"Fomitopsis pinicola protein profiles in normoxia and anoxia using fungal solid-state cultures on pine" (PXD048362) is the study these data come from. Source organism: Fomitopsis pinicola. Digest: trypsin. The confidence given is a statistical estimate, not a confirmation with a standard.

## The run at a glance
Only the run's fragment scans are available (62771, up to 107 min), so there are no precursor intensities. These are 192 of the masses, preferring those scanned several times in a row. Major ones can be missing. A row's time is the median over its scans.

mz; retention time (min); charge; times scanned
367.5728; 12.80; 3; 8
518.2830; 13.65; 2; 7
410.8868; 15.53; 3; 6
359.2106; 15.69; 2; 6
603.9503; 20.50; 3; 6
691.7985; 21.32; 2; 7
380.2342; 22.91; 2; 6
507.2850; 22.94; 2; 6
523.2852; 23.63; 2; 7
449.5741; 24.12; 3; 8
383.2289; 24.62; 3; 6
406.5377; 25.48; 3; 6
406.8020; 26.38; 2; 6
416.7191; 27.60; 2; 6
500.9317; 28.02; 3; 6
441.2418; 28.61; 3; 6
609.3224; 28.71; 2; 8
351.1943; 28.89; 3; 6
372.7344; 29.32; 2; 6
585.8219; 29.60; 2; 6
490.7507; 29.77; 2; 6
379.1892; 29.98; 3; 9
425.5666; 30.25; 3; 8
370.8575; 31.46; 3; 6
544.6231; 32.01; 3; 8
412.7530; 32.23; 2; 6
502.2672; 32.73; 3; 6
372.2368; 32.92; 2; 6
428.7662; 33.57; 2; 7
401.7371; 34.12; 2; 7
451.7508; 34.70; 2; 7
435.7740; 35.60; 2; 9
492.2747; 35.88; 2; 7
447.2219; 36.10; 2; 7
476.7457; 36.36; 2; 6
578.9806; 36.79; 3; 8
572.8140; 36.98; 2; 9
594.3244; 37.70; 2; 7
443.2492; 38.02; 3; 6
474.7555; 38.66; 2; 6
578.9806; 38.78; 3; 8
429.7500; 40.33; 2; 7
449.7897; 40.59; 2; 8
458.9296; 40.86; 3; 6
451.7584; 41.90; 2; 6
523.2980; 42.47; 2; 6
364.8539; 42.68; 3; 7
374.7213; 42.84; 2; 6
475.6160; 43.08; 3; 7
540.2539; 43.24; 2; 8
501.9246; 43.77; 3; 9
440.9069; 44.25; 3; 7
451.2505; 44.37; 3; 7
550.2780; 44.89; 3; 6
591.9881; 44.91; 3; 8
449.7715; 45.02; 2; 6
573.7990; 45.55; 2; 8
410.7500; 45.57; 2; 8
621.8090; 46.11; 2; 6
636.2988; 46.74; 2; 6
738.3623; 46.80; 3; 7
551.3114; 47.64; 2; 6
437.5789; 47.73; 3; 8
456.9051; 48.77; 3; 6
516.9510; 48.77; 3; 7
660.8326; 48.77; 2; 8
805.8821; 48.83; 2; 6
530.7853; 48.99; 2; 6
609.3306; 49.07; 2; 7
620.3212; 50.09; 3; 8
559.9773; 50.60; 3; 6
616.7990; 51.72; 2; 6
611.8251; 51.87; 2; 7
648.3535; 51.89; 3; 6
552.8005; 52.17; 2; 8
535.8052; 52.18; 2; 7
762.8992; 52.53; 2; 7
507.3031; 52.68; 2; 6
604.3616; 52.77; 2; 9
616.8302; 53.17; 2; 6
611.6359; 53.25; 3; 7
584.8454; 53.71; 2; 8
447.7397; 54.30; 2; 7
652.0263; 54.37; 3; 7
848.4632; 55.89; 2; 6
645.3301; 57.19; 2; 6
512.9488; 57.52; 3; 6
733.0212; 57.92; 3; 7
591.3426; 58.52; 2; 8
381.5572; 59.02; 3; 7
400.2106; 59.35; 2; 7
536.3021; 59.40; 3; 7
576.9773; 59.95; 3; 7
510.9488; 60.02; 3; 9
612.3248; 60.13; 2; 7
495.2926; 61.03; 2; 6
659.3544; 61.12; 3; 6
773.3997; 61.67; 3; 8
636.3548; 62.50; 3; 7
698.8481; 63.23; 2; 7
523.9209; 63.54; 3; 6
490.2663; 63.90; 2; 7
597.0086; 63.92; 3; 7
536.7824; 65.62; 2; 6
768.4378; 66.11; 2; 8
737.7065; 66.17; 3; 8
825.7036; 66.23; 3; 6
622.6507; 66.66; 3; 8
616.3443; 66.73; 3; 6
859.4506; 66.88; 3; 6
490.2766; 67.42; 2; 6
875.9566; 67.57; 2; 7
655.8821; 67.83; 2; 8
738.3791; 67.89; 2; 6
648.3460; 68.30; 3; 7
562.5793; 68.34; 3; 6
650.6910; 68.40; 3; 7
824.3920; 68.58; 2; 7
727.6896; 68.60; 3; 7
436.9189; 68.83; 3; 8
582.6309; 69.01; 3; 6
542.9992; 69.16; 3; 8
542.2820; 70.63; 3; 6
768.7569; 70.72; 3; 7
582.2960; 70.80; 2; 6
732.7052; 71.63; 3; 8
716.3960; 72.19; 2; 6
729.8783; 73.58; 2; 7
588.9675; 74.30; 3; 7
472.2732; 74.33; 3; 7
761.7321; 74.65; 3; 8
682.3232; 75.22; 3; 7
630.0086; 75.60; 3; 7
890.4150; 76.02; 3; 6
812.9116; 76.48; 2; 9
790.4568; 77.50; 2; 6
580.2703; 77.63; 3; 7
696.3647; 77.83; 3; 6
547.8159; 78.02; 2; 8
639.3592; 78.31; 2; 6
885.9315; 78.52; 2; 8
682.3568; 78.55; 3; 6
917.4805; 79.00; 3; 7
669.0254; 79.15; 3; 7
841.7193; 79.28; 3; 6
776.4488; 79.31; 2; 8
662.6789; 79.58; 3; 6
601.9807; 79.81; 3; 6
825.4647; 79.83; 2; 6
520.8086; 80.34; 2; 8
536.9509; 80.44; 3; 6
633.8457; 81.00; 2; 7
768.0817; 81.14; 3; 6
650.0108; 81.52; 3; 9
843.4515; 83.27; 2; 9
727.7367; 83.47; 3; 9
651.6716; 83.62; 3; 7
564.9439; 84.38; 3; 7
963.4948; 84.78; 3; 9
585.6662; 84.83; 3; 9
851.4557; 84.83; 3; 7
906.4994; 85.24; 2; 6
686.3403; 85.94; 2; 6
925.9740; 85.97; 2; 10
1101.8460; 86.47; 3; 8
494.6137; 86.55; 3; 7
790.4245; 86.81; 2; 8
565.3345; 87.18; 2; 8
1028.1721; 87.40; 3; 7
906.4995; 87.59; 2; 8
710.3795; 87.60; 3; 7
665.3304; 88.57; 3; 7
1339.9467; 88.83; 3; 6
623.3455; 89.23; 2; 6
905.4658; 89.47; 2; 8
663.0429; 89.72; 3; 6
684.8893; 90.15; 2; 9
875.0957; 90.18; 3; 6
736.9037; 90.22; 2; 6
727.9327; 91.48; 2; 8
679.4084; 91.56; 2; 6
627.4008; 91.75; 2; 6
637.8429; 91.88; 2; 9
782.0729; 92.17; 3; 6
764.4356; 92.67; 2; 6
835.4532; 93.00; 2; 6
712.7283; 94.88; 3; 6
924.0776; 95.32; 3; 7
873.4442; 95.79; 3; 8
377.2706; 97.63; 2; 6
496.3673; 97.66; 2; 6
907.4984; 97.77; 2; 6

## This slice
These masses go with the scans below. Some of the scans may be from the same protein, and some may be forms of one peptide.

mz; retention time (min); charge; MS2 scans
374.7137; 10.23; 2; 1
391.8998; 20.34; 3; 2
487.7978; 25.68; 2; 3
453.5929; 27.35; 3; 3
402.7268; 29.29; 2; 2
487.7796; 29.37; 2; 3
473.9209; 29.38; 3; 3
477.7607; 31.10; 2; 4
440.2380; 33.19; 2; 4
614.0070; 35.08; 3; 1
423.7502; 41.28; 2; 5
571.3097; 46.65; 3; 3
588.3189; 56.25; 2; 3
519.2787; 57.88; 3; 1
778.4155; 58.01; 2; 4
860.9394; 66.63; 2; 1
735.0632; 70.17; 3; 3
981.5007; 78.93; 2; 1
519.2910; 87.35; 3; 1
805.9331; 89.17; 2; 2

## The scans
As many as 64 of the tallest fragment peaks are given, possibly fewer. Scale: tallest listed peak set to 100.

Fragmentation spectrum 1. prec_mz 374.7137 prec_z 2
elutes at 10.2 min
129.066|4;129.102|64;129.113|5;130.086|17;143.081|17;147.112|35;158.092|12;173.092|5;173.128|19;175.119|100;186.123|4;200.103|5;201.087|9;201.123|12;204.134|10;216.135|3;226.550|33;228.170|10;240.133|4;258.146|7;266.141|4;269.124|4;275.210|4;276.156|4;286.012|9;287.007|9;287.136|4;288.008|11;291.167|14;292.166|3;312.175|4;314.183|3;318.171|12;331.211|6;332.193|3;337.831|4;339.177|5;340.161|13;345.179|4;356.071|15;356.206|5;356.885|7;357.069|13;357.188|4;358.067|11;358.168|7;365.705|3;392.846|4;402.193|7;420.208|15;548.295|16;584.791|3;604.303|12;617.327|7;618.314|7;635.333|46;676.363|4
Proposed peptide: LSKESGK (confidence 0.95)
From: NADP-dependent oxidoreductase domain-containing protein (FOMPIDRAFT_1024563, S8DZX5, Fomitopsis schrenkii)
Marked peaks:
129.066|4 unassigned;129.102|64 y1-H2O;129.113|5 unassigned;130.086|17 y1-NH3;143.081|17 unassigned;147.112|35 y1;158.092|12 unassigned;173.092|5 unassigned;173.128|19 a2;175.119|100 unassigned;186.123|4 y2-H2O;200.103|5 unassigned;201.087|9 unassigned;201.123|12 b2;204.134|10 y2;216.135|3 unassigned;226.550|33 unassigned;228.170|10 unassigned;240.133|4 unassigned;258.146|7 unassigned;266.141|4 y5-NH3++;269.124|4 unassigned;275.210|4 unassigned;276.156|4 unassigned;286.012|9 unassigned;287.007|9 unassigned;287.136|4 unassigned;288.008|11 unassigned;291.167|14 y3;292.166|3 unassigned;312.175|4 unassigned;314.183|3 unassigned;318.171|12 y6++;331.211|6 unassigned;332.193|3 unassigned;337.831|4 unassigned;339.177|5 unassigned;340.161|13 unassigned;345.179|4 internal SKE;356.071|15 unassigned;356.206|5 unassigned;356.885|7 unassigned;357.069|13 unassigned;357.188|4 unassigned;358.067|11 unassigned;358.168|7 unassigned;365.705|3 parent-H2O++;392.846|4 unassigned;402.193|7 y4-H2O;420.208|15 y4;548.295|16 unassigned;584.791|3 unassigned;604.303|12 unassigned;617.327|7 y6-H2O;618.314|7 y6-NH3;635.333|46 y6;676.363|4 unassigned

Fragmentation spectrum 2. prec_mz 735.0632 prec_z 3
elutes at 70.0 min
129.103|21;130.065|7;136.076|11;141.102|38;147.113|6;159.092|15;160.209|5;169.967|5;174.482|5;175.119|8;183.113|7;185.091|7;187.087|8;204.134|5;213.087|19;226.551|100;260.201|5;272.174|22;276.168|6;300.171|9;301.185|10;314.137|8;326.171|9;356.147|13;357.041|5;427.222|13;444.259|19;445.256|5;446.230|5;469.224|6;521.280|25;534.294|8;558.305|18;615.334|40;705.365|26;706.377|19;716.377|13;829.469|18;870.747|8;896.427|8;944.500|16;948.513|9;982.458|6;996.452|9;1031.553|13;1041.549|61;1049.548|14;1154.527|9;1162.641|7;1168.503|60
Proposed peptide: IKEYIATETLPDLTPEEIK (confidence 0.99)
From: NADP-dependent oxidoreductase domain-containing protein (FOMPIDRAFT_1024563, S8DZX5, Fomitopsis schrenkii)
Marked peaks:
129.103|21 y1-H2O;130.065|7 unassigned;136.076|11 imm(Y);141.102|38 unassigned;147.113|6 y1;159.092|15 unassigned;160.209|5 unassigned;169.967|5 unassigned;174.482|5 unassigned;175.119|8 unassigned;183.113|7 unassigned;185.091|7 unassigned;187.087|8 unassigned;204.134|5 unassigned;213.087|19 unassigned;226.551|100 unassigned;260.201|5 y2;272.174|22 unassigned;276.168|6 unassigned;300.171|9 unassigned;301.185|10 unassigned;314.137|8 unassigned;326.171|9 internal LPD;356.147|13 internal PEE;357.041|5 unassigned;427.222|13 internal TLPD;444.259|19 unassigned;445.256|5 unassigned;446.230|5 unassigned;469.224|6 unassigned;521.280|25 y9++;534.294|8 b4;558.305|18 unassigned;615.334|40 y5;705.365|26 unassigned;706.377|19 unassigned;716.377|13 y6;829.469|18 y7;870.747|8 unassigned;896.427|8 unassigned;944.500|16 y8;948.513|9 b8;982.458|6 unassigned;996.452|9 unassigned;1031.553|13 b9-H2O;1041.549|61 y9;1049.548|14 b9;1154.527|9 unassigned;1162.641|7 b10;1168.503|60 unassigned

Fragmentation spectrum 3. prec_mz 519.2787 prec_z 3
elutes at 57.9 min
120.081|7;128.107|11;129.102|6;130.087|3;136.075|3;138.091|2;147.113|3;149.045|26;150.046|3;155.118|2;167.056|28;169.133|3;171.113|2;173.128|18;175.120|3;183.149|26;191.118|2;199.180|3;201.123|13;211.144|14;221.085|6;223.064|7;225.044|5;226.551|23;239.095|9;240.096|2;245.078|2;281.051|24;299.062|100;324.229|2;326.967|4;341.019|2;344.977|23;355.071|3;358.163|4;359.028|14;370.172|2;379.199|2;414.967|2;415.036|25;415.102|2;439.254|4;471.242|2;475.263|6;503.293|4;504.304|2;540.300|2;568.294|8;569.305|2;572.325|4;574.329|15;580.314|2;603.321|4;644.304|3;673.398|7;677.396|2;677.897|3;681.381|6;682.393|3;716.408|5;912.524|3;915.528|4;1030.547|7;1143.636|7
Proposed peptide: FAGGPVDPVLQSAAAR (confidence 0.90)
From: NADP-dependent oxidoreductase domain-containing protein (FOMPIDRAFT_1024563, S8DZX5, Fomitopsis schrenkii)
Marked peaks:
120.081|7 imm(F);128.107|11 unassigned;129.102|6 unassigned;130.087|3 unassigned;136.075|3 unassigned;138.091|2 unassigned;147.113|3 unassigned;149.045|26 unassigned;150.046|3 unassigned;155.118|2 unassigned;167.056|28 unassigned;169.133|3 unassigned;171.113|2 unassigned;173.128|18 unassigned;175.120|3 y1;183.149|26 unassigned;191.118|2 a2;199.180|3 unassigned;201.123|13 unassigned;211.144|14 unassigned;221.085|6 unassigned;223.064|7 unassigned;225.044|5 unassigned;226.551|23 unassigned;239.095|9 unassigned;240.096|2 unassigned;245.078|2 unassigned;281.051|24 unassigned;299.062|100 unassigned;324.229|2 unassigned;326.967|4 unassigned;341.019|2 unassigned;344.977|23 unassigned;355.071|3 unassigned;358.163|4 unassigned;359.028|14 unassigned;370.172|2 unassigned;379.199|2 unassigned;414.967|2 unassigned;415.036|25 unassigned;415.102|2 unassigned;439.254|4 unassigned;471.242|2 unassigned;475.263|6 y5;503.293|4 unassigned;504.304|2 unassigned;540.300|2 unassigned;568.294|8 unassigned;569.305|2 unassigned;572.325|4 unassigned;574.329|15 unassigned;580.314|2 unassigned;603.321|4 y6;644.304|3 b7;673.398|7 unassigned;677.396|2 unassigned;677.897|3 unassigned;681.381|6 unassigned;682.393|3 unassigned;716.408|5 y7;912.524|3 y9;915.528|4 unassigned;1030.547|7 unassigned;1143.636|7 unassigned
Probably co-isolated: VTPIIDELVANNKK (3+, m/z 518.63): y1 at 147.113, b2 at 201.123, y4 at 503.293, y5 at 574.329, y6 at 673.398, y8 at 915.528, y10 at 1143.636

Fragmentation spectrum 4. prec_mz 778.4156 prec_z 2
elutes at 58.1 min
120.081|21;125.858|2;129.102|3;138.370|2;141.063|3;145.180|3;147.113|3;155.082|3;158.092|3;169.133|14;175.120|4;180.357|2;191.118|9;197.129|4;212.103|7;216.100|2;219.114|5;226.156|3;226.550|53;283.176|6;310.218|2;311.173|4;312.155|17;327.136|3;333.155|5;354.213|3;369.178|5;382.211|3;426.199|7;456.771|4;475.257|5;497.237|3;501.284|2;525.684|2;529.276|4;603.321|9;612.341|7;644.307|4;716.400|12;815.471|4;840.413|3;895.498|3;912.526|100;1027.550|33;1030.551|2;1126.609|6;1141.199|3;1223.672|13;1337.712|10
Same neutral mass as scan 3, in a different charge state and at about the same time. Recurring here: that scan's b7, y1, y5, y6, y7 and y9.
Proposed peptide: FAGGPVDPVLQSAAAR (confidence 0.99)
From: NADP-dependent oxidoreductase domain-containing protein (FOMPIDRAFT_1024563, S8DZX5, Fomitopsis schrenkii)
Marked peaks:
120.081|21 imm(F);125.858|2 unassigned;129.102|3 unassigned;138.370|2 unassigned;141.063|3 unassigned;145.180|3 unassigned;147.113|3 unassigned;155.082|3 internal GP;158.092|3 y1-NH3;169.133|14 internal PV-CO;175.120|4 y1;180.357|2 unassigned;191.118|9 a2;197.129|4 internal PV;212.103|7 internal GGP;216.100|2 unassigned;219.114|5 b2;226.156|3 unassigned;226.550|53 unassigned;283.176|6 unassigned;310.218|2 unassigned;311.173|4 internal GGPV;312.155|17 internal PVD;327.136|3 unassigned;333.155|5 b4;354.213|3 unassigned;369.178|5 internal GPVD;382.211|3 unassigned;426.199|7 unassigned;456.771|4 y9++;475.257|5 y5;497.237|3 unassigned;501.284|2 a6;525.684|2 unassigned;529.276|4 b6;603.321|9 y6;612.341|7 y12++;644.307|4 b7;716.400|12 y7;815.471|4 y8;840.413|3 b9;895.498|3 y9-NH3;912.526|100 y9;1027.550|33 y10;1030.551|2 unassigned;1126.609|6 y11;1141.199|3 unassigned;1223.672|13 y12;1337.712|10 y14

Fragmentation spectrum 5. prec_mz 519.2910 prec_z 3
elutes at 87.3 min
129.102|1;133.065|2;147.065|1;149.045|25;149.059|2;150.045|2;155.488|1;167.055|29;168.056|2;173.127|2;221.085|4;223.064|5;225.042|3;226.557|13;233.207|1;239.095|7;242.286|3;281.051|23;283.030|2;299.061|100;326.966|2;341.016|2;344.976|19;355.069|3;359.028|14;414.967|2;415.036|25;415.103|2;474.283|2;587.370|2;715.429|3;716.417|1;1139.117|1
Proposed peptide: TVNEGQVLQLWLR (confidence 0.90)
From: NADP-dependent oxidoreductase domain-containing protein (FOMPIDRAFT_1024563, S8DZX5, Fomitopsis schrenkii)
Marked peaks:
129.102|1 unassigned;133.065|2 unassigned;147.065|1 unassigned;149.045|25 unassigned;149.059|2 unassigned;150.045|2 unassigned;155.488|1 unassigned;167.055|29 unassigned;168.056|2 unassigned;173.127|2 a2;221.085|4 unassigned;223.064|5 unassigned;225.042|3 unassigned;226.557|13 unassigned;233.207|1 unassigned;239.095|7 unassigned;242.286|3 unassigned;281.051|23 unassigned;283.030|2 unassigned;299.061|100 unassigned;326.966|2 unassigned;341.016|2 unassigned;344.976|19 unassigned;355.069|3 unassigned;359.028|14 unassigned;414.967|2 unassigned;415.036|25 unassigned;415.103|2 unassigned;474.283|2 y3;587.370|2 y4;715.429|3 y5;716.417|1 unassigned;1139.117|1 unassigned

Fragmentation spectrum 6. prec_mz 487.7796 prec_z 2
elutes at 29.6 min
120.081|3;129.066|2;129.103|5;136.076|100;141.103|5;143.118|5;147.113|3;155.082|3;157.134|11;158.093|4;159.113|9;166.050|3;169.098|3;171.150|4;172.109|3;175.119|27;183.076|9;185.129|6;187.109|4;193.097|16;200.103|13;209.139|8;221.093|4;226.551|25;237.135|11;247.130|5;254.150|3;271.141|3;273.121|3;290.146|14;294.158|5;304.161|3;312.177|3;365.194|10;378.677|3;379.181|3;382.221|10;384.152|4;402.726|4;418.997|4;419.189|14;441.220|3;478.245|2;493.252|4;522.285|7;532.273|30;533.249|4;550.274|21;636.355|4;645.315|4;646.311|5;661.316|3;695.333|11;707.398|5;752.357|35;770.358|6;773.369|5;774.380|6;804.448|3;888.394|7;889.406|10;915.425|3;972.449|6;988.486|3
Proposed peptide: GIPAITTSSK (confidence 0.90)
From: NADP-dependent oxidoreductase domain-containing protein (FOMPIDRAFT_1024563, S8DZX5, Fomitopsis schrenkii)
Marked peaks:
120.081|3 unassigned;129.066|2 unassigned;129.103|5 y1-H2O;136.076|100 unassigned;141.103|5 unassigned;143.118|5 a2;147.113|3 y1;155.082|3 unassigned;157.134|11 unassigned;158.093|4 unassigned;159.113|9 unassigned;166.050|3 unassigned;169.098|3 unassigned;171.150|4 unassigned;172.109|3 unassigned;175.119|27 unassigned;183.076|9 unassigned;185.129|6 unassigned;187.109|4 unassigned;193.097|16 unassigned;200.103|13 unassigned;209.139|8 unassigned;221.093|4 unassigned;226.551|25 unassigned;237.135|11 unassigned;247.130|5 unassigned;254.150|3 unassigned;271.141|3 unassigned;273.121|3 unassigned;290.146|14 unassigned;294.158|5 unassigned;304.161|3 unassigned;312.177|3 unassigned;365.194|10 unassigned;378.677|3 unassigned;379.181|3 unassigned;382.221|10 unassigned;384.152|4 unassigned;402.726|4 y8++;418.997|4 unassigned;419.189|14 unassigned;441.220|3 unassigned;478.245|2 unassigned;493.252|4 unassigned;522.285|7 unassigned;532.273|30 unassigned;533.249|4 unassigned;550.274|21 unassigned;636.355|4 y6;645.315|4 unassigned;646.311|5 unassigned;661.316|3 unassigned;695.333|11 unassigned;707.398|5 y7;752.357|35 unassigned;770.358|6 unassigned;773.369|5 unassigned;774.380|6 unassigned;804.448|3 y8;888.394|7 unassigned;889.406|10 unassigned;915.425|3 unassigned;972.449|6 unassigned;988.486|3 unassigned

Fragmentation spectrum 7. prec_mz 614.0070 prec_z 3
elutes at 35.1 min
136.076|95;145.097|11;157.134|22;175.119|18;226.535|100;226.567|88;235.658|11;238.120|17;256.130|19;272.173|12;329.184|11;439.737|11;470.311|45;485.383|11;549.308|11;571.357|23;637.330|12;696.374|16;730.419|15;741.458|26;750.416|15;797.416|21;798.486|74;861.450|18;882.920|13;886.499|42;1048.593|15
Proposed peptide: KHNITPTSYGGLTPVVR (confidence 0.90)
From: NADP-dependent oxidoreductase domain-containing protein (FOMPIDRAFT_1024563, S8DZX5, Fomitopsis schrenkii)
Marked peaks:
136.076|95 imm(Y);145.097|11 unassigned;157.134|22 unassigned;175.119|18 y1;226.535|100 unassigned;226.567|88 unassigned;235.658|11 y4++;238.120|17 unassigned;256.130|19 unassigned;272.173|12 unassigned;329.184|11 internal NIT;439.737|11 unassigned;470.311|45 y4;485.383|11 unassigned;549.308|11 unassigned;571.357|23 y5;637.330|12 unassigned;696.374|16 unassigned;730.419|15 unassigned;741.458|26 y7;750.416|15 unassigned;797.416|21 unassigned;798.486|74 y8;861.450|18 unassigned;882.920|13 unassigned;886.499|42 unassigned;1048.593|15 unassigned

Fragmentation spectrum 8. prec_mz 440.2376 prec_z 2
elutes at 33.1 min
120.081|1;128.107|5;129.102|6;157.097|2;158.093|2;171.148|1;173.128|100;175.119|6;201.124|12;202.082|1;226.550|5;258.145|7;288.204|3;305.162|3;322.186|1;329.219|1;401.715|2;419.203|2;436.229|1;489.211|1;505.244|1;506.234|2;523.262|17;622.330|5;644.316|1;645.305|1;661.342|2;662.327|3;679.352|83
Proposed peptide: SIGVSNFR (confidence 0.99)
From: NADP-dependent oxidoreductase domain-containing protein (FOMPIDRAFT_1024563, S8DZX5, Fomitopsis schrenkii)
Marked peaks:
120.081|1 imm(F);128.107|5 unassigned;129.102|6 internal GV-CO;157.097|2 internal GV;158.093|2 y1-NH3;171.148|1 unassigned;173.128|100 a2;175.119|6 y1;201.124|12 b2;202.082|1 internal SN;226.550|5 unassigned;258.145|7 b3;288.204|3 unassigned;305.162|3 y2-NH3;322.186|1 y2;329.219|1 unassigned;401.715|2 unassigned;419.203|2 y3-NH3;436.229|1 y3;489.211|1 unassigned;505.244|1 unassigned;506.234|2 y4-NH3;523.262|17 y4;622.330|5 y5;644.316|1 unassigned;645.305|1 unassigned;661.342|2 y6-H2O;662.327|3 y6-NH3;679.352|83 y6

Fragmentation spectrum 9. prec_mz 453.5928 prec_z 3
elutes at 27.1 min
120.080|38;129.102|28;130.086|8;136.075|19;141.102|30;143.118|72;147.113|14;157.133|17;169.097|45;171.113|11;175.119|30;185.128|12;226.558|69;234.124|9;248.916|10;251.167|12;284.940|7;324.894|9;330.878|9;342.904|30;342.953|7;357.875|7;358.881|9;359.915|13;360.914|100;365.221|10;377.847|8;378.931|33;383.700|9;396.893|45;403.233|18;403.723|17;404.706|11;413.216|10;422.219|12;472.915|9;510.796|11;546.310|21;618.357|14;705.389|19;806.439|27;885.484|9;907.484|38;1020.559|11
Proposed peptide: GIPAITTSSKVER (confidence 0.99)
From: NADP-dependent oxidoreductase domain-containing protein (FOMPIDRAFT_1024563, S8DZX5, Fomitopsis schrenkii)
Marked peaks:
120.080|38 unassigned;129.102|28 unassigned;130.086|8 unassigned;136.075|19 unassigned;141.102|30 unassigned;143.118|72 a2;147.113|14 unassigned;157.133|17 unassigned;169.097|45 unassigned;171.113|11 b2;175.119|30 y1;185.128|12 unassigned;226.558|69 unassigned;234.124|9 unassigned;248.916|10 unassigned;251.167|12 unassigned;284.940|7 unassigned;324.894|9 unassigned;330.878|9 unassigned;342.904|30 unassigned;342.953|7 unassigned;357.875|7 unassigned;358.881|9 unassigned;359.915|13 unassigned;360.914|100 unassigned;365.221|10 unassigned;377.847|8 unassigned;378.931|33 unassigned;383.700|9 unassigned;396.893|45 y11+++;403.233|18 y3;403.723|17 y7++;404.706|11 unassigned;413.216|10 unassigned;422.219|12 unassigned;472.915|9 unassigned;510.796|11 y9++;546.310|21 y10++;618.357|14 y5;705.389|19 y6;806.439|27 y7;885.484|9 unassigned;907.484|38 y8;1020.559|11 y9

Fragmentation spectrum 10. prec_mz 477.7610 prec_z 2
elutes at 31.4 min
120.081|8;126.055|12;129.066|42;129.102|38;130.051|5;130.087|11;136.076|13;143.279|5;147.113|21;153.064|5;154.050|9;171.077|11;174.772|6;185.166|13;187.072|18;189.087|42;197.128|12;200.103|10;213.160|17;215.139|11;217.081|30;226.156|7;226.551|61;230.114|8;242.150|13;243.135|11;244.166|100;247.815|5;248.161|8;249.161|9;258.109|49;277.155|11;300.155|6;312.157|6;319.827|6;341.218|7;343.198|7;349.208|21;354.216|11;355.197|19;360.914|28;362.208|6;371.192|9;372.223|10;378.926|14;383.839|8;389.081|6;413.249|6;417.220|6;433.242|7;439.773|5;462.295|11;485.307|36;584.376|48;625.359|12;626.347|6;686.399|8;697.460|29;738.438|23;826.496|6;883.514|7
Proposed peptide: SELYITTK (confidence 0.99)
From: NADP-dependent oxidoreductase domain-containing protein (FOMPIDRAFT_1024563, S8DZX5, Fomitopsis schrenkii)
Marked peaks:
120.081|8 unassigned;126.055|12 unassigned;129.066|42 unassigned;129.102|38 y1-H2O;130.051|5 unassigned;130.087|11 y1-NH3;136.076|13 imm(Y);143.279|5 unassigned;147.113|21 y1;153.064|5 unassigned;154.050|9 unassigned;171.077|11 unassigned;174.772|6 unassigned;185.166|13 unassigned;187.072|18 unassigned;189.087|42 a2;197.128|12 unassigned;200.103|10 unassigned;213.160|17 unassigned;215.139|11 unassigned;217.081|30 b2;226.156|7 unassigned;226.551|61 unassigned;230.114|8 unassigned;242.150|13 unassigned;243.135|11 unassigned;244.166|100 unassigned;247.815|5 unassigned;248.161|8 y2;249.161|9 unassigned;258.109|49 unassigned;277.155|11 unassigned;300.155|6 unassigned;312.157|6 b3-H2O;319.827|6 unassigned;341.218|7 unassigned;343.198|7 unassigned;349.208|21 y3;354.216|11 unassigned;355.197|19 unassigned;360.914|28 unassigned;362.208|6 unassigned;371.192|9 unassigned;372.223|10 unassigned;378.926|14 unassigned;383.839|8 unassigned;389.081|6 unassigned;413.249|6 unassigned;417.220|6 unassigned;433.242|7 unassigned;439.773|5 unassigned;462.295|11 y4;485.307|36 unassigned;584.376|48 unassigned;625.359|12 y5;626.347|6 unassigned;686.399|8 unassigned;697.460|29 unassigned;738.438|23 y6;826.496|6 unassigned;883.514|7 unassigned
Probably co-isolated: AGELVIQPK (2+, m/z 477.78): b2 at 129.066, y2 at 244.166, b3 at 258.109, b4 at 371.192, y3 at 372.223, y4 at 485.307, y5 at 584.376, y6 at 697.460

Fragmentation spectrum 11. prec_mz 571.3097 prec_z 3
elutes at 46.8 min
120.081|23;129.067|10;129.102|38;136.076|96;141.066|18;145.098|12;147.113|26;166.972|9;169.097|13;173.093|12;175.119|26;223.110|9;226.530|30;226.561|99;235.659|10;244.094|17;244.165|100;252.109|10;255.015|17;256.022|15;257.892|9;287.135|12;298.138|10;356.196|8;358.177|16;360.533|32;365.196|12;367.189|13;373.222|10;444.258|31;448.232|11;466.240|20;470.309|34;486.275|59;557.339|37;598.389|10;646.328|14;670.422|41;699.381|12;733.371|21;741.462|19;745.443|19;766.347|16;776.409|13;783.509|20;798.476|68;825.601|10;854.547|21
Compared with scan 7, this peptide measures about 128.09 Da lighter. Shared peaks include that scan's y1, y4, y4++, y7 and y8.
Proposed peptide: HNITPTSYGGLTPVVR (confidence 0.90)
From: NADP-dependent oxidoreductase domain-containing protein (FOMPIDRAFT_1024563, S8DZX5, Fomitopsis schrenkii)
Marked peaks:
120.081|23 unassigned;129.067|10 unassigned;129.102|38 unassigned;136.076|96 imm(Y);141.066|18 unassigned;145.098|12 unassigned;147.113|26 unassigned;166.972|9 unassigned;169.097|13 unassigned;173.093|12 unassigned;175.119|26 y1;223.110|9 unassigned;226.530|30 unassigned;226.561|99 unassigned;235.659|10 y4++;244.094|17 unassigned;244.165|100 unassigned;252.109|10 b2;255.015|17 unassigned;256.022|15 unassigned;257.892|9 unassigned;287.135|12 unassigned;298.138|10 unassigned;356.196|8 unassigned;358.177|16 unassigned;360.533|32 unassigned;365.196|12 b3;367.189|13 b7-H2O++;373.222|10 unassigned;444.258|31 unassigned;448.232|11 b4-H2O;466.240|20 b4;470.309|34 y4;486.275|59 unassigned;557.339|37 unassigned;598.389|10 unassigned;646.328|14 b6-H2O;670.422|41 unassigned;699.381|12 unassigned;733.371|21 b7-H2O;741.462|19 y7;745.443|19 unassigned;766.347|16 unassigned;776.409|13 unassigned;783.509|20 unassigned;798.476|68 y8;825.601|10 unassigned;854.547|21 unassigned
Probably co-isolated: GTQALILAPTR (2+, m/z 570.84): b3 at 287.135, y3 at 373.222, y4 at 444.258, y5 at 557.339, y6 at 670.422, y7 at 783.509, y8 at 854.547

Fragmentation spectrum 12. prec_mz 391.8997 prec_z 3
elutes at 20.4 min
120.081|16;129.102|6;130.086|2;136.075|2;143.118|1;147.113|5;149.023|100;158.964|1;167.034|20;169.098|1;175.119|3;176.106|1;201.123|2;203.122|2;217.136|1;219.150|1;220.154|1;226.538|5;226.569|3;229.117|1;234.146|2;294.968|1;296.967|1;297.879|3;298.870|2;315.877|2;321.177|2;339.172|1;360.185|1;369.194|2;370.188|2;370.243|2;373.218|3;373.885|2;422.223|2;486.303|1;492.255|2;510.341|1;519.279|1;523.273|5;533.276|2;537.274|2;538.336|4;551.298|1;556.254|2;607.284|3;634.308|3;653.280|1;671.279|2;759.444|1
Proposed peptide: AKGIPAITTSSK (confidence 0.99)
From: NADP-dependent oxidoreductase domain-containing protein (FOMPIDRAFT_1024563, S8DZX5, Fomitopsis schrenkii)
Marked peaks:
120.081|16 b3-H2O++;129.102|6 y1-H2O;130.086|2 y1-NH3;136.075|2 unassigned;143.118|1 unassigned;147.113|5 y1;149.023|100 unassigned;158.964|1 unassigned;167.034|20 unassigned;169.098|1 unassigned;175.119|3 unassigned;176.106|1 unassigned;201.123|2 unassigned;203.122|2 unassigned;217.136|1 unassigned;219.150|1 unassigned;220.154|1 unassigned;226.538|5 unassigned;226.569|3 unassigned;229.117|1 unassigned;234.146|2 y2;294.968|1 unassigned;296.967|1 unassigned;297.879|3 unassigned;298.870|2 unassigned;315.877|2 unassigned;321.177|2 y3;339.172|1 unassigned;360.185|1 unassigned;369.194|2 unassigned;370.188|2 unassigned;370.243|2 b4;373.218|3 unassigned;373.885|2 unassigned;422.223|2 y4;486.303|1 unassigned;492.255|2 unassigned;510.341|1 a6;519.279|1 unassigned;523.273|5 y5;533.276|2 unassigned;537.274|2 unassigned;538.336|4 b6;551.298|1 unassigned;556.254|2 unassigned;607.284|3 unassigned;634.308|3 unassigned;653.280|1 unassigned;671.279|2 unassigned;759.444|1 unassigned

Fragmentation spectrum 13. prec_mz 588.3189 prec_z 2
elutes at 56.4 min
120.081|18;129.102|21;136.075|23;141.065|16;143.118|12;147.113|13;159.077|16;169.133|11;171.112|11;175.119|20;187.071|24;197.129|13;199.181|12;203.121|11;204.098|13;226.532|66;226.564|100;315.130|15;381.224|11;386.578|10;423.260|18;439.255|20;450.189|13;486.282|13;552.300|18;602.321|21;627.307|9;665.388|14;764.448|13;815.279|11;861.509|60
Proposed peptide: ADQPVIEYLK (confidence 0.99)
From: NADP-dependent oxidoreductase domain-containing protein (FOMPIDRAFT_1024563, S8DZX5, Fomitopsis schrenkii)
Marked peaks:
120.081|18 unassigned;129.102|21 y1-H2O;136.075|23 imm(Y);141.065|16 unassigned;143.118|12 unassigned;147.113|13 y1;159.077|16 a2;169.133|11 unassigned;171.112|11 unassigned;175.119|20 unassigned;187.071|24 b2;197.129|13 unassigned;199.181|12 unassigned;203.121|11 unassigned;204.098|13 unassigned;226.532|66 unassigned;226.564|100 unassigned;315.130|15 b3;381.224|11 unassigned;386.578|10 unassigned;423.260|18 y3;439.255|20 internal PVIE;450.189|13 unassigned;486.282|13 y8-H2O++;552.300|18 y4;602.321|21 internal PVIEY;627.307|9 unassigned;665.388|14 y5;764.448|13 unassigned;815.279|11 unassigned;861.509|60 y7

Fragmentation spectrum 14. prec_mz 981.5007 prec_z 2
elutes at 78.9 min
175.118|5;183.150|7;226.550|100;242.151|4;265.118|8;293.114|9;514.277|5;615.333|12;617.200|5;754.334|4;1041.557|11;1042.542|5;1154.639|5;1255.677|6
Relative to scan 2, the neutral mass is about 241.18 Da lighter. Recurring here: scan 2's y5 and y9. Moved by the same mass: that scan's b4 to 293.114 (b2 here).
Proposed peptide: EYIATETLPDLTPEEIK (confidence 0.90)
From: NADP-dependent oxidoreductase domain-containing protein (FOMPIDRAFT_1024563, S8DZX5, Fomitopsis schrenkii)
Marked peaks:
175.118|5 unassigned;183.150|7 unassigned;226.550|100 unassigned;242.151|4 unassigned;265.118|8 a2;293.114|9 b2;514.277|5 unassigned;615.333|12 y5;617.200|5 unassigned;754.334|4 unassigned;1041.557|11 y9;1042.542|5 unassigned;1154.639|5 y10;1255.677|6 y11

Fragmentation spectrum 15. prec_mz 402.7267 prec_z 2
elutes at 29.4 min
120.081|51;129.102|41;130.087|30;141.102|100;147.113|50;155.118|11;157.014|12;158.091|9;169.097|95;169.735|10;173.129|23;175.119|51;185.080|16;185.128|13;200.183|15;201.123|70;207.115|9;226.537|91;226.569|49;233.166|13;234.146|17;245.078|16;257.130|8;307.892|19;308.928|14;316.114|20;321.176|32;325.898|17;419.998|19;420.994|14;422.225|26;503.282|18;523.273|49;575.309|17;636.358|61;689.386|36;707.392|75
Compared with scan 6, this peptide measures about 170.11 Da lighter. Shared peaks include scan 6's y1, y6 and y7.
Proposed peptide: PAITTSSK (confidence 0.99)
From: NADP-dependent oxidoreductase domain-containing protein (FOMPIDRAFT_1024563, S8DZX5, Fomitopsis schrenkii)
Marked peaks:
120.081|51 unassigned;129.102|41 y1-H2O;130.087|30 y1-NH3;141.102|100 a2;147.113|50 y1;155.118|11 unassigned;157.014|12 unassigned;158.091|9 unassigned;169.097|95 b2;169.735|10 unassigned;173.129|23 unassigned;175.119|51 unassigned;185.080|16 unassigned;185.128|13 internal AI;200.183|15 unassigned;201.123|70 unassigned;207.115|9 unassigned;226.537|91 unassigned;226.569|49 unassigned;233.166|13 unassigned;234.146|17 y2;245.078|16 unassigned;257.130|8 unassigned;307.892|19 unassigned;308.928|14 unassigned;316.114|20 unassigned;321.176|32 y3;325.898|17 unassigned;419.998|19 unassigned;420.994|14 unassigned;422.225|26 y4;503.282|18 unassigned;523.273|49 y5;575.309|17 unassigned;636.358|61 y6;689.386|36 y7-H2O;707.392|75 y7

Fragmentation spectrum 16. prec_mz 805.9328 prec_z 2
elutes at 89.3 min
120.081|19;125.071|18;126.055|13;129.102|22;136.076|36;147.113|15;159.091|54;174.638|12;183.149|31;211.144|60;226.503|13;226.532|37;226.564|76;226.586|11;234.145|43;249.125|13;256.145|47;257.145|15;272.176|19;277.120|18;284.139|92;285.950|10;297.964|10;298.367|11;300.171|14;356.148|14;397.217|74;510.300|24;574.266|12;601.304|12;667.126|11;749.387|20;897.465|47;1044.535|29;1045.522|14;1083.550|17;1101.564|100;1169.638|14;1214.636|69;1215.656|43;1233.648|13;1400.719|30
Proposed peptide: IPWLGFGTGTALYSK (confidence 0.99)
From: NADP-dependent oxidoreductase domain-containing protein (FOMPIDRAFT_1024563, S8DZX5, Fomitopsis schrenkii)
Marked peaks:
120.081|19 imm(F);125.071|18 unassigned;126.055|13 unassigned;129.102|22 y1-H2O;136.076|36 imm(Y);147.113|15 y1;159.091|54 imm(W);174.638|12 unassigned;183.149|31 a2;211.144|60 b2;226.503|13 unassigned;226.532|37 unassigned;226.564|76 unassigned;226.586|11 unassigned;234.145|43 y2;249.125|13 unassigned;256.145|47 internal PW-CO;257.145|15 unassigned;272.176|19 internal WL-CO;277.120|18 unassigned;284.139|92 internal PW;285.950|10 unassigned;297.964|10 unassigned;298.367|11 unassigned;300.171|14 internal WL;356.148|14 unassigned;397.217|74 b3;510.300|24 b4;574.266|12 unassigned;601.304|12 unassigned;667.126|11 unassigned;749.387|20 y14++;897.465|47 y9;1044.535|29 y10;1045.522|14 unassigned;1083.550|17 b11-H2O;1101.564|100 b11;1169.638|14 unassigned;1214.636|69 b12;1215.656|43 unassigned;1233.648|13 unassigned;1400.719|30 y13

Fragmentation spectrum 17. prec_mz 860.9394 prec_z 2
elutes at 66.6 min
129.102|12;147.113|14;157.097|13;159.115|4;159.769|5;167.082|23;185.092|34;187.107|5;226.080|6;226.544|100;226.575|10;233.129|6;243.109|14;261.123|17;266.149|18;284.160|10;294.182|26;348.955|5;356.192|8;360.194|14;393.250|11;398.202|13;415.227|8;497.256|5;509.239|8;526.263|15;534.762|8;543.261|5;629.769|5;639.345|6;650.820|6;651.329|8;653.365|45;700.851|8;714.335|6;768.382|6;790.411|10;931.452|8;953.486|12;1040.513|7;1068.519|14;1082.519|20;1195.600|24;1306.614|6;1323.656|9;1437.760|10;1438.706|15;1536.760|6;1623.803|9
Proposed peptide: PSVNQIEYHPYVFK (confidence 0.99)
From: NADP-dependent oxidoreductase domain-containing protein (FOMPIDRAFT_1024563, S8DZX5, Fomitopsis schrenkii)
Marked peaks:
129.102|12 y1-H2O;147.113|14 y1;157.097|13 a2;159.115|4 unassigned;159.769|5 unassigned;167.082|23 b2-H2O;185.092|34 b2;187.107|5 internal SV;226.080|6 unassigned;226.544|100 unassigned;226.575|10 unassigned;233.129|6 internal PY-CO;243.109|14 internal NQ;261.123|17 internal PY;266.149|18 b3-H2O;284.160|10 b3;294.182|26 y2;348.955|5 unassigned;356.192|8 internal NQI;360.194|14 internal PYV;393.250|11 y3;398.202|13 b4;415.227|8 unassigned;497.256|5 unassigned;509.239|8 b5-NH3;526.263|15 b5;534.762|8 b9++;543.261|5 unassigned;629.769|5 unassigned;639.345|6 b6;650.820|6 unassigned;651.329|8 unassigned;653.365|45 y5;700.851|8 unassigned;714.335|6 unassigned;768.382|6 b7;790.411|10 y6;931.452|8 b8;953.486|12 y7;1040.513|7 a9;1068.519|14 b9;1082.519|20 y8;1195.600|24 y9;1306.614|6 unassigned;1323.656|9 y10;1437.760|10 unassigned;1438.706|15 unassigned;1536.760|6 y12;1623.803|9 y13

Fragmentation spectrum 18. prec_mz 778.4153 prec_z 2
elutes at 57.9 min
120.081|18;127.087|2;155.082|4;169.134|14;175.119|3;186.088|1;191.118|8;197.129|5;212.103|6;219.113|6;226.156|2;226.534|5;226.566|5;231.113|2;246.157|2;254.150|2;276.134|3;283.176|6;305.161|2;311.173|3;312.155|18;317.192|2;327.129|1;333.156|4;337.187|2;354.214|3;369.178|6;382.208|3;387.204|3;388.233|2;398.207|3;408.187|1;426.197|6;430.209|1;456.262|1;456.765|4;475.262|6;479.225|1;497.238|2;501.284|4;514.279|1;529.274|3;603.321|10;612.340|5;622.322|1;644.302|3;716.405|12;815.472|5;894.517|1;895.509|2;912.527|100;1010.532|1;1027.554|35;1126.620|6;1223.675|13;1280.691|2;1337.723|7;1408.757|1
Same precursor as scan 4 and at about the same time. The peaks in common include that scan's y8, y9, y9++, y10, y11, y12, y12++ and y14.
Proposed peptide: FAGGPVDPVLQSAAAR (confidence 0.99)
From: NADP-dependent oxidoreductase domain-containing protein (FOMPIDRAFT_1024563, S8DZX5, Fomitopsis schrenkii)
Marked peaks:
120.081|18 imm(F);127.087|2 internal GP-CO;155.082|4 internal GP;169.134|14 internal PV-CO;175.119|3 y1;186.088|1 internal AGG;191.118|8 a2;197.129|5 internal PV;212.103|6 internal GGP;219.113|6 b2;226.156|2 unassigned;226.534|5 unassigned;226.566|5 unassigned;231.113|2 unassigned;246.157|2 y2;254.150|2 internal GPV;276.134|3 b3;283.176|6 unassigned;305.161|2 a4;311.173|3 internal GGPV;312.155|18 internal PVD;317.192|2 y3;327.129|1 unassigned;333.156|4 b4;337.187|2 unassigned;354.214|3 unassigned;369.178|6 internal GPVD;382.208|3 unassigned;387.204|3 unassigned;388.233|2 y4;398.207|3 unassigned;408.187|1 unassigned;426.197|6 unassigned;430.209|1 b5;456.262|1 unassigned;456.765|4 y9++;475.262|6 y5;479.225|1 unassigned;497.238|2 unassigned;501.284|4 a6;514.279|1 y10++;529.274|3 b6;603.321|10 y6;612.340|5 y12++;622.322|1 unassigned;644.302|3 b7;716.405|12 y7;815.472|5 y8;894.517|1 y9-H2O;895.509|2 y9-NH3;912.527|100 y9;1010.532|1 y10-NH3;1027.554|35 y10;1126.620|6 y11;1223.675|13 y12;1280.691|2 y13;1337.723|7 y14;1408.757|1 y15

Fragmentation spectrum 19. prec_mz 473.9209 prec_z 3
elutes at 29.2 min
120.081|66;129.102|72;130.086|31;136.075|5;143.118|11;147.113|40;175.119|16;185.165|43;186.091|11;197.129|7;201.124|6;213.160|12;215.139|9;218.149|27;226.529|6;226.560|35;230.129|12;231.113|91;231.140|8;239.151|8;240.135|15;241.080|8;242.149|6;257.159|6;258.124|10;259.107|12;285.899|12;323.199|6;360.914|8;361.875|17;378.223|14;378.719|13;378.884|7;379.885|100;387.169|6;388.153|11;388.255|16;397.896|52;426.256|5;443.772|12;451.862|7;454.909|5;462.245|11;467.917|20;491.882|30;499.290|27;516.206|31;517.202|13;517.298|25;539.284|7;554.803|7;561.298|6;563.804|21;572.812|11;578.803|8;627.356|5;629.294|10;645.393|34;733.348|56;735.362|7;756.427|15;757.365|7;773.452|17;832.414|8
Proposed peptide: QFEEIQKEGLAK (confidence 0.99)
From: NADP-dependent oxidoreductase domain-containing protein (FOMPIDRAFT_1024563, S8DZX5, Fomitopsis schrenkii)
Marked peaks:
120.081|66 imm(F);129.102|72 y1-H2O;130.086|31 y1-NH3;136.075|5 unassigned;143.118|11 unassigned;147.113|40 y1;175.119|16 unassigned;185.165|43 unassigned;186.091|11 unassigned;197.129|7 unassigned;201.124|6 y2-NH3;213.160|12 unassigned;215.139|9 unassigned;218.149|27 y2;226.529|6 unassigned;226.560|35 unassigned;230.129|12 unassigned;231.113|91 unassigned;231.140|8 unassigned;239.151|8 unassigned;240.135|15 unassigned;241.080|8 unassigned;242.149|6 internal IQ;257.159|6 internal QK;258.124|10 b2-H2O;259.107|12 b2-NH3;285.899|12 unassigned;323.199|6 y6++;360.914|8 unassigned;361.875|17 unassigned;378.223|14 y7-H2O++;378.719|13 y7-NH3++;378.884|7 unassigned;379.885|100 unassigned;387.169|6 b3-H2O;388.153|11 b3-NH3;388.255|16 y4;397.896|52 unassigned;426.256|5 unassigned;443.772|12 y8++;451.862|7 unassigned;454.909|5 unassigned;462.245|11 unassigned;467.917|20 parent-H2O+++;491.882|30 unassigned;499.290|27 y5-H2O;516.206|31 b4-H2O;517.202|13 unassigned;517.298|25 y5;539.284|7 unassigned;554.803|7 unassigned;561.298|6 unassigned;563.804|21 y10-H2O++;572.812|11 y10++;578.803|8 unassigned;627.356|5 unassigned;629.294|10 b5-H2O;645.393|34 y6;733.348|56 unassigned;735.362|7 unassigned;756.427|15 y7-NH3;757.365|7 unassigned;773.452|17 y7;832.414|8 unassigned

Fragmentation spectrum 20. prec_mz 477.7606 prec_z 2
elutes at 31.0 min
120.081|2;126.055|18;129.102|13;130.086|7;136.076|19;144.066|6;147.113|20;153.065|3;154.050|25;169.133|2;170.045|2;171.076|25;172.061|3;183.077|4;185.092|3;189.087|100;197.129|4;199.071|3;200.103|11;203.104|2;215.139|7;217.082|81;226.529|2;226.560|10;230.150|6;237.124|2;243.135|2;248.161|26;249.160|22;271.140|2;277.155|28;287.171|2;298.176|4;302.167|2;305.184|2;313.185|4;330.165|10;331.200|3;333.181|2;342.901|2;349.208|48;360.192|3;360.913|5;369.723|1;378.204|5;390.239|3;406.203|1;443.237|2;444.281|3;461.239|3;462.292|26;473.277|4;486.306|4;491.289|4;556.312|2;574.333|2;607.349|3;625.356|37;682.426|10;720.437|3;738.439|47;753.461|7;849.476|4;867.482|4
Same precursor as scan 10 and at about the same time. Shared peaks include scan 10's b2, y1, y2, y3, y4, y5 and y6.
Proposed peptide: SELYITTK (confidence 0.99)
From: NADP-dependent oxidoreductase domain-containing protein (FOMPIDRAFT_1024563, S8DZX5, Fomitopsis schrenkii)
Marked peaks:
120.081|2 unassigned;126.055|18 unassigned;129.102|13 y1-H2O;130.086|7 y1-NH3;136.076|19 imm(Y);144.066|6 unassigned;147.113|20 y1;153.065|3 unassigned;154.050|25 unassigned;169.133|2 unassigned;170.045|2 unassigned;171.076|25 unassigned;172.061|3 unassigned;183.077|4 unassigned;185.092|3 internal TT-H2O;189.087|100 a2;197.129|4 internal IT-H2O;199.071|3 b2-H2O;200.103|11 unassigned;203.104|2 internal TT;215.139|7 internal IT;217.082|81 b2;226.529|2 unassigned;226.560|10 unassigned;230.150|6 y2-H2O;237.124|2 unassigned;243.135|2 internal EL;248.161|26 y2;249.160|22 internal LY-CO;271.140|2 unassigned;277.155|28 internal LY;287.171|2 unassigned;298.176|4 unassigned;302.167|2 unassigned;305.184|2 unassigned;313.185|4 y5++;330.165|10 b3;331.200|3 y3-H2O;333.181|2 unassigned;342.901|2 unassigned;349.208|48 y3;360.192|3 internal YIT-H2O;360.913|5 unassigned;369.723|1 y6++;378.204|5 internal YIT;390.239|3 internal LYI;406.203|1 unassigned;443.237|2 unassigned;444.281|3 y4-H2O;461.239|3 unassigned;462.292|26 y4;473.277|4 unassigned;486.306|4 unassigned;491.289|4 internal LYIT;556.312|2 unassigned;574.333|2 unassigned;607.349|3 y5-H2O;625.356|37 y5;682.426|10 unassigned;720.437|3 unassigned;738.439|47 y6;753.461|7 unassigned;849.476|4 y7-H2O;867.482|4 y7

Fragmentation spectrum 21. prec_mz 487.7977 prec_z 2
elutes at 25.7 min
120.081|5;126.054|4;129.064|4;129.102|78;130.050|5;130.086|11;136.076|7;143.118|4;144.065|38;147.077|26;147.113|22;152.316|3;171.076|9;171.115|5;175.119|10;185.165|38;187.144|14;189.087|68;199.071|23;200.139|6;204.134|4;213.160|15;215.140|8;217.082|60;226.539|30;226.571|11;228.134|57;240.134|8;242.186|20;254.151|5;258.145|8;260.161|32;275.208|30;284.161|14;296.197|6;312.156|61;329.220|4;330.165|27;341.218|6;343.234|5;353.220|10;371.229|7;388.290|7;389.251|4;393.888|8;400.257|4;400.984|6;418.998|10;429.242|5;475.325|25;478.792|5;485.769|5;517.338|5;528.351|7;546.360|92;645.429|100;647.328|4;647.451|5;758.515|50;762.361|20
Proposed peptide: DTLVASLKK (confidence 0.99)
From: NADP-dependent oxidoreductase domain-containing protein (FOMPIDRAFT_1024563, S8DZX5, Fomitopsis schrenkii)
Marked peaks:
120.081|5 unassigned;126.054|4 unassigned;129.064|4 unassigned;129.102|78 y1-H2O;130.050|5 unassigned;130.086|11 y1-NH3;136.076|7 unassigned;143.118|4 unassigned;144.065|38 unassigned;147.077|26 unassigned;147.113|22 y1;152.316|3 unassigned;171.076|9 unassigned;171.115|5 unassigned;175.119|10 unassigned;185.165|38 internal LV-CO;187.144|14 internal TL-CO;189.087|68 a2;199.071|23 b2-H2O;200.139|6 unassigned;204.134|4 unassigned;213.160|15 internal LV;215.140|8 internal TL;217.082|60 b2;226.539|30 unassigned;226.571|11 unassigned;228.134|57 unassigned;240.134|8 internal VAS-H2O;242.186|20 internal LK;254.151|5 unassigned;258.145|8 internal VAS;260.161|32 unassigned;275.208|30 y2;284.161|14 unassigned;296.197|6 unassigned;312.156|61 b3-H2O;329.220|4 internal SLK;330.165|27 b3;341.218|6 unassigned;343.234|5 unassigned;353.220|10 unassigned;371.229|7 internal LVAS;388.290|7 y3;389.251|4 unassigned;393.888|8 unassigned;400.257|4 internal ASLK;400.984|6 unassigned;418.998|10 unassigned;429.242|5 unassigned;475.325|25 y4;478.792|5 parent-H2O++;485.769|5 unassigned;517.338|5 unassigned;528.351|7 y5-H2O;546.360|92 y5;645.429|100 y6;647.328|4 unassigned;647.451|5 unassigned;758.515|50 y7;762.361|20 unassigned

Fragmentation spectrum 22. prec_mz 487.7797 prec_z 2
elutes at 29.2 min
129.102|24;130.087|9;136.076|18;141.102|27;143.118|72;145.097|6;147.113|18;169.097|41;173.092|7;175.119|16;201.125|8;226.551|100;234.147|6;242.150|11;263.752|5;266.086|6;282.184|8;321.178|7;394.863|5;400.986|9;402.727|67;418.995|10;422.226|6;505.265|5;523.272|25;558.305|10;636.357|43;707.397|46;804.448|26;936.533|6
The same precursor as scan 6 and at about the same time. The peaks in common include scan 6's y1, y6, y7, y8 and y8++.
Proposed peptide: GIPAITTSSK (confidence 0.99)
From: NADP-dependent oxidoreductase domain-containing protein (FOMPIDRAFT_1024563, S8DZX5, Fomitopsis schrenkii)
Marked peaks:
129.102|24 y1-H2O;130.087|9 y1-NH3;136.076|18 unassigned;141.102|27 internal PA-CO;143.118|72 a2;145.097|6 unassigned;147.113|18 y1;169.097|41 internal PA;173.092|7 unassigned;175.119|16 unassigned;201.125|8 unassigned;226.551|100 unassigned;234.147|6 y2;242.150|11 unassigned;263.752|5 unassigned;266.086|6 unassigned;282.184|8 internal IPA;321.178|7 y3;394.863|5 unassigned;400.986|9 unassigned;402.727|67 y8++;418.995|10 unassigned;422.226|6 y4;505.265|5 y5-H2O;523.272|25 y5;558.305|10 unassigned;636.357|43 y6;707.397|46 y7;804.448|26 y8;936.533|6 unassigned

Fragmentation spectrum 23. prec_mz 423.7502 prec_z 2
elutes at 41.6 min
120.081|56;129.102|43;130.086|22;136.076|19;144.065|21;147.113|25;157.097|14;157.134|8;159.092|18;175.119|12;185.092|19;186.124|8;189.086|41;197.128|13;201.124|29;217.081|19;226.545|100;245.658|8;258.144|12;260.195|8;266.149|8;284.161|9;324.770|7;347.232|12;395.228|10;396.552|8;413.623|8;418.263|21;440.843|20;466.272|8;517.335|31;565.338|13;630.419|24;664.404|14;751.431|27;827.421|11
Compared with scan 21, the neutral mass is about 128.10 Da lighter. Recurring here: that scan's b2 and y1. Shifted by that mass: that scan's y3 to 260.195 (y2 here), y4 to 347.232 (y3 here), y5 to 418.263 (y4 here), y6 to 517.335 (y5 here), y7 to 630.419 (y6 here).
Proposed peptide: DTLVASLK (confidence 0.99)
From: NADP-dependent oxidoreductase domain-containing protein (FOMPIDRAFT_1024563, S8DZX5, Fomitopsis schrenkii)
Marked peaks:
120.081|56 unassigned;129.102|43 y1-H2O;130.086|22 y1-NH3;136.076|19 unassigned;144.065|21 unassigned;147.113|25 y1;157.097|14 unassigned;157.134|8 unassigned;159.092|18 unassigned;175.119|12 unassigned;185.092|19 unassigned;186.124|8 unassigned;189.086|41 a2;197.128|13 unassigned;201.124|29 y4-NH3++;217.081|19 b2;226.545|100 unassigned;245.658|8 unassigned;258.144|12 internal VAS;260.195|8 y2;266.149|8 unassigned;284.161|9 unassigned;324.770|7 unassigned;347.232|12 y3;395.228|10 unassigned;396.552|8 unassigned;413.623|8 unassigned;418.263|21 y4;440.843|20 unassigned;466.272|8 unassigned;517.335|31 y5;565.338|13 unassigned;630.419|24 y6;664.404|14 unassigned;751.431|27 unassigned;827.421|11 unassigned

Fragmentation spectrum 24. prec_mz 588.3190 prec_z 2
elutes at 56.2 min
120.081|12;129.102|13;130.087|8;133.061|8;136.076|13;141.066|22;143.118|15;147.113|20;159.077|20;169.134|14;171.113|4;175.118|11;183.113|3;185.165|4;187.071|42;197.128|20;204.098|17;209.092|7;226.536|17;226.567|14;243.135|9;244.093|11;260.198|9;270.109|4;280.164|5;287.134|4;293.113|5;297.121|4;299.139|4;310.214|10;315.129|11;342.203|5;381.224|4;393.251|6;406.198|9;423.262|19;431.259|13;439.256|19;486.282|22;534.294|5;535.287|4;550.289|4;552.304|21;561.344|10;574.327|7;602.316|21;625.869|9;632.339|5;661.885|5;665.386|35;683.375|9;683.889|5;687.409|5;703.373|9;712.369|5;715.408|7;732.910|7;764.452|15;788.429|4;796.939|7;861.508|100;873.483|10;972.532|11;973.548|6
The same precursor as scan 13 and at about the same time. Recurring here: that scan's b2, b3, y1, y3, y4, y5 and y7.
Proposed peptide: ADQPVIEYLK (confidence 0.99)
From: NADP-dependent oxidoreductase domain-containing protein (FOMPIDRAFT_1024563, S8DZX5, Fomitopsis schrenkii)
Marked peaks:
120.081|12 unassigned;129.102|13 y1-H2O;130.087|8 y1-NH3;133.061|8 unassigned;136.076|13 imm(Y);141.066|22 unassigned;143.118|15 unassigned;147.113|20 y1;159.077|20 a2;169.134|14 internal PV-CO;171.113|4 unassigned;175.118|11 unassigned;183.113|3 unassigned;185.165|4 unassigned;187.071|42 b2;197.128|20 internal PV;204.098|17 unassigned;209.092|7 unassigned;226.536|17 unassigned;226.567|14 unassigned;243.135|9 internal IE;244.093|11 internal DQ;260.198|9 y2;270.109|4 unassigned;280.164|5 unassigned;287.134|4 a3;293.113|5 internal EY;297.121|4 b3-H2O;299.139|4 unassigned;310.214|10 internal PVI;315.129|11 b3;342.203|5 internal VIE;381.224|4 unassigned;393.251|6 unassigned;406.198|9 internal IEY;423.262|19 y3;431.259|13 y7++;439.256|19 internal PVIE;486.282|22 y8-H2O++;534.294|5 y4-H2O;535.287|4 unassigned;550.289|4 unassigned;552.304|21 y4;561.344|10 unassigned;574.327|7 unassigned;602.316|21 internal PVIEY;625.869|9 unassigned;632.339|5 unassigned;661.885|5 unassigned;665.386|35 y5;683.375|9 unassigned;683.889|5 unassigned;687.409|5 unassigned;703.373|9 unassigned;712.369|5 unassigned;715.408|7 internal PVIEYL;732.910|7 unassigned;764.452|15 y6;788.429|4 unassigned;796.939|7 unassigned;861.508|100 y7;873.483|10 unassigned;972.532|11 y8-NH3;973.548|6 unassigned

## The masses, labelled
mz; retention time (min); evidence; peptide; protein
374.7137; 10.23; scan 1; LSKESGK; NADP-dependent oxidoreductase domain-containing protein (S8DZX5)
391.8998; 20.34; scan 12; AKGIPAITTSSK; NADP-dependent oxidoreductase domain-containing protein (S8DZX5)
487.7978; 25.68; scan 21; DTLVASLKK; NADP-dependent oxidoreductase domain-containing protein (S8DZX5)
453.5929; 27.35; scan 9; GIPAITTSSKVER; NADP-dependent oxidoreductase domain-containing protein (S8DZX5)
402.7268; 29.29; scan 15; PAITTSSK; NADP-dependent oxidoreductase domain-containing protein (S8DZX5)
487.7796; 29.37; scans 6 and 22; GIPAITTSSK; NADP-dependent oxidoreductase domain-containing protein (S8DZX5)
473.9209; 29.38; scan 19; QFEEIQKEGLAK; NADP-dependent oxidoreductase domain-containing protein (S8DZX5)
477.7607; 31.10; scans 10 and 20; SELYITTK; NADP-dependent oxidoreductase domain-containing protein (S8DZX5)
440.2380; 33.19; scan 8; SIGVSNFR; NADP-dependent oxidoreductase domain-containing protein (S8DZX5)
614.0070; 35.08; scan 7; KHNITPTSYGGLTPVVR; NADP-dependent oxidoreductase domain-containing protein (S8DZX5)
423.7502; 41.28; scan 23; DTLVASLK; NADP-dependent oxidoreductase domain-containing protein (S8DZX5)
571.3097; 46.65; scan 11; HNITPTSYGGLTPVVR; NADP-dependent oxidoreductase domain-containing protein (S8DZX5)
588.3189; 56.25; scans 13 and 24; ADQPVIEYLK; NADP-dependent oxidoreductase domain-containing protein (S8DZX5)
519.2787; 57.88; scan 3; FAGGPVDPVLQSAAAR; NADP-dependent oxidoreductase domain-containing protein (S8DZX5)
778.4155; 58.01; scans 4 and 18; FAGGPVDPVLQSAAAR; NADP-dependent oxidoreductase domain-containing protein (S8DZX5)
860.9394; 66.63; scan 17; PSVNQIEYHPYVFK; NADP-dependent oxidoreductase domain-containing protein (S8DZX5)
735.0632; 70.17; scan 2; IKEYIATETLPDLTPEEIK; NADP-dependent oxidoreductase domain-containing protein (S8DZX5)
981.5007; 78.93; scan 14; EYIATETLPDLTPEEIK; NADP-dependent oxidoreductase domain-containing protein (S8DZX5)
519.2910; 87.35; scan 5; TVNEGQVLQLWLR; NADP-dependent oxidoreductase domain-containing protein (S8DZX5)
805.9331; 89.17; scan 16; IPWLGFGTGTALYSK; NADP-dependent oxidoreductase domain-containing protein (S8DZX5)

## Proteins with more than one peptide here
- Scans 1, 2, 3, 4, 5, 6, 7, 8, 9, 10, 11, 12, 13, 14, 15, 16, 17, 18, 19, 20, 21, 22, 23 and 24: 19 peptides of NADP-dependent oxidoreductase domain-containing protein (FOMPIDRAFT_1024563, S8DZX5, Fomitopsis schrenkii). These scans cover residues 14-28, 69-76, 88-96, 123-142 and 157-267 of its 287 residues.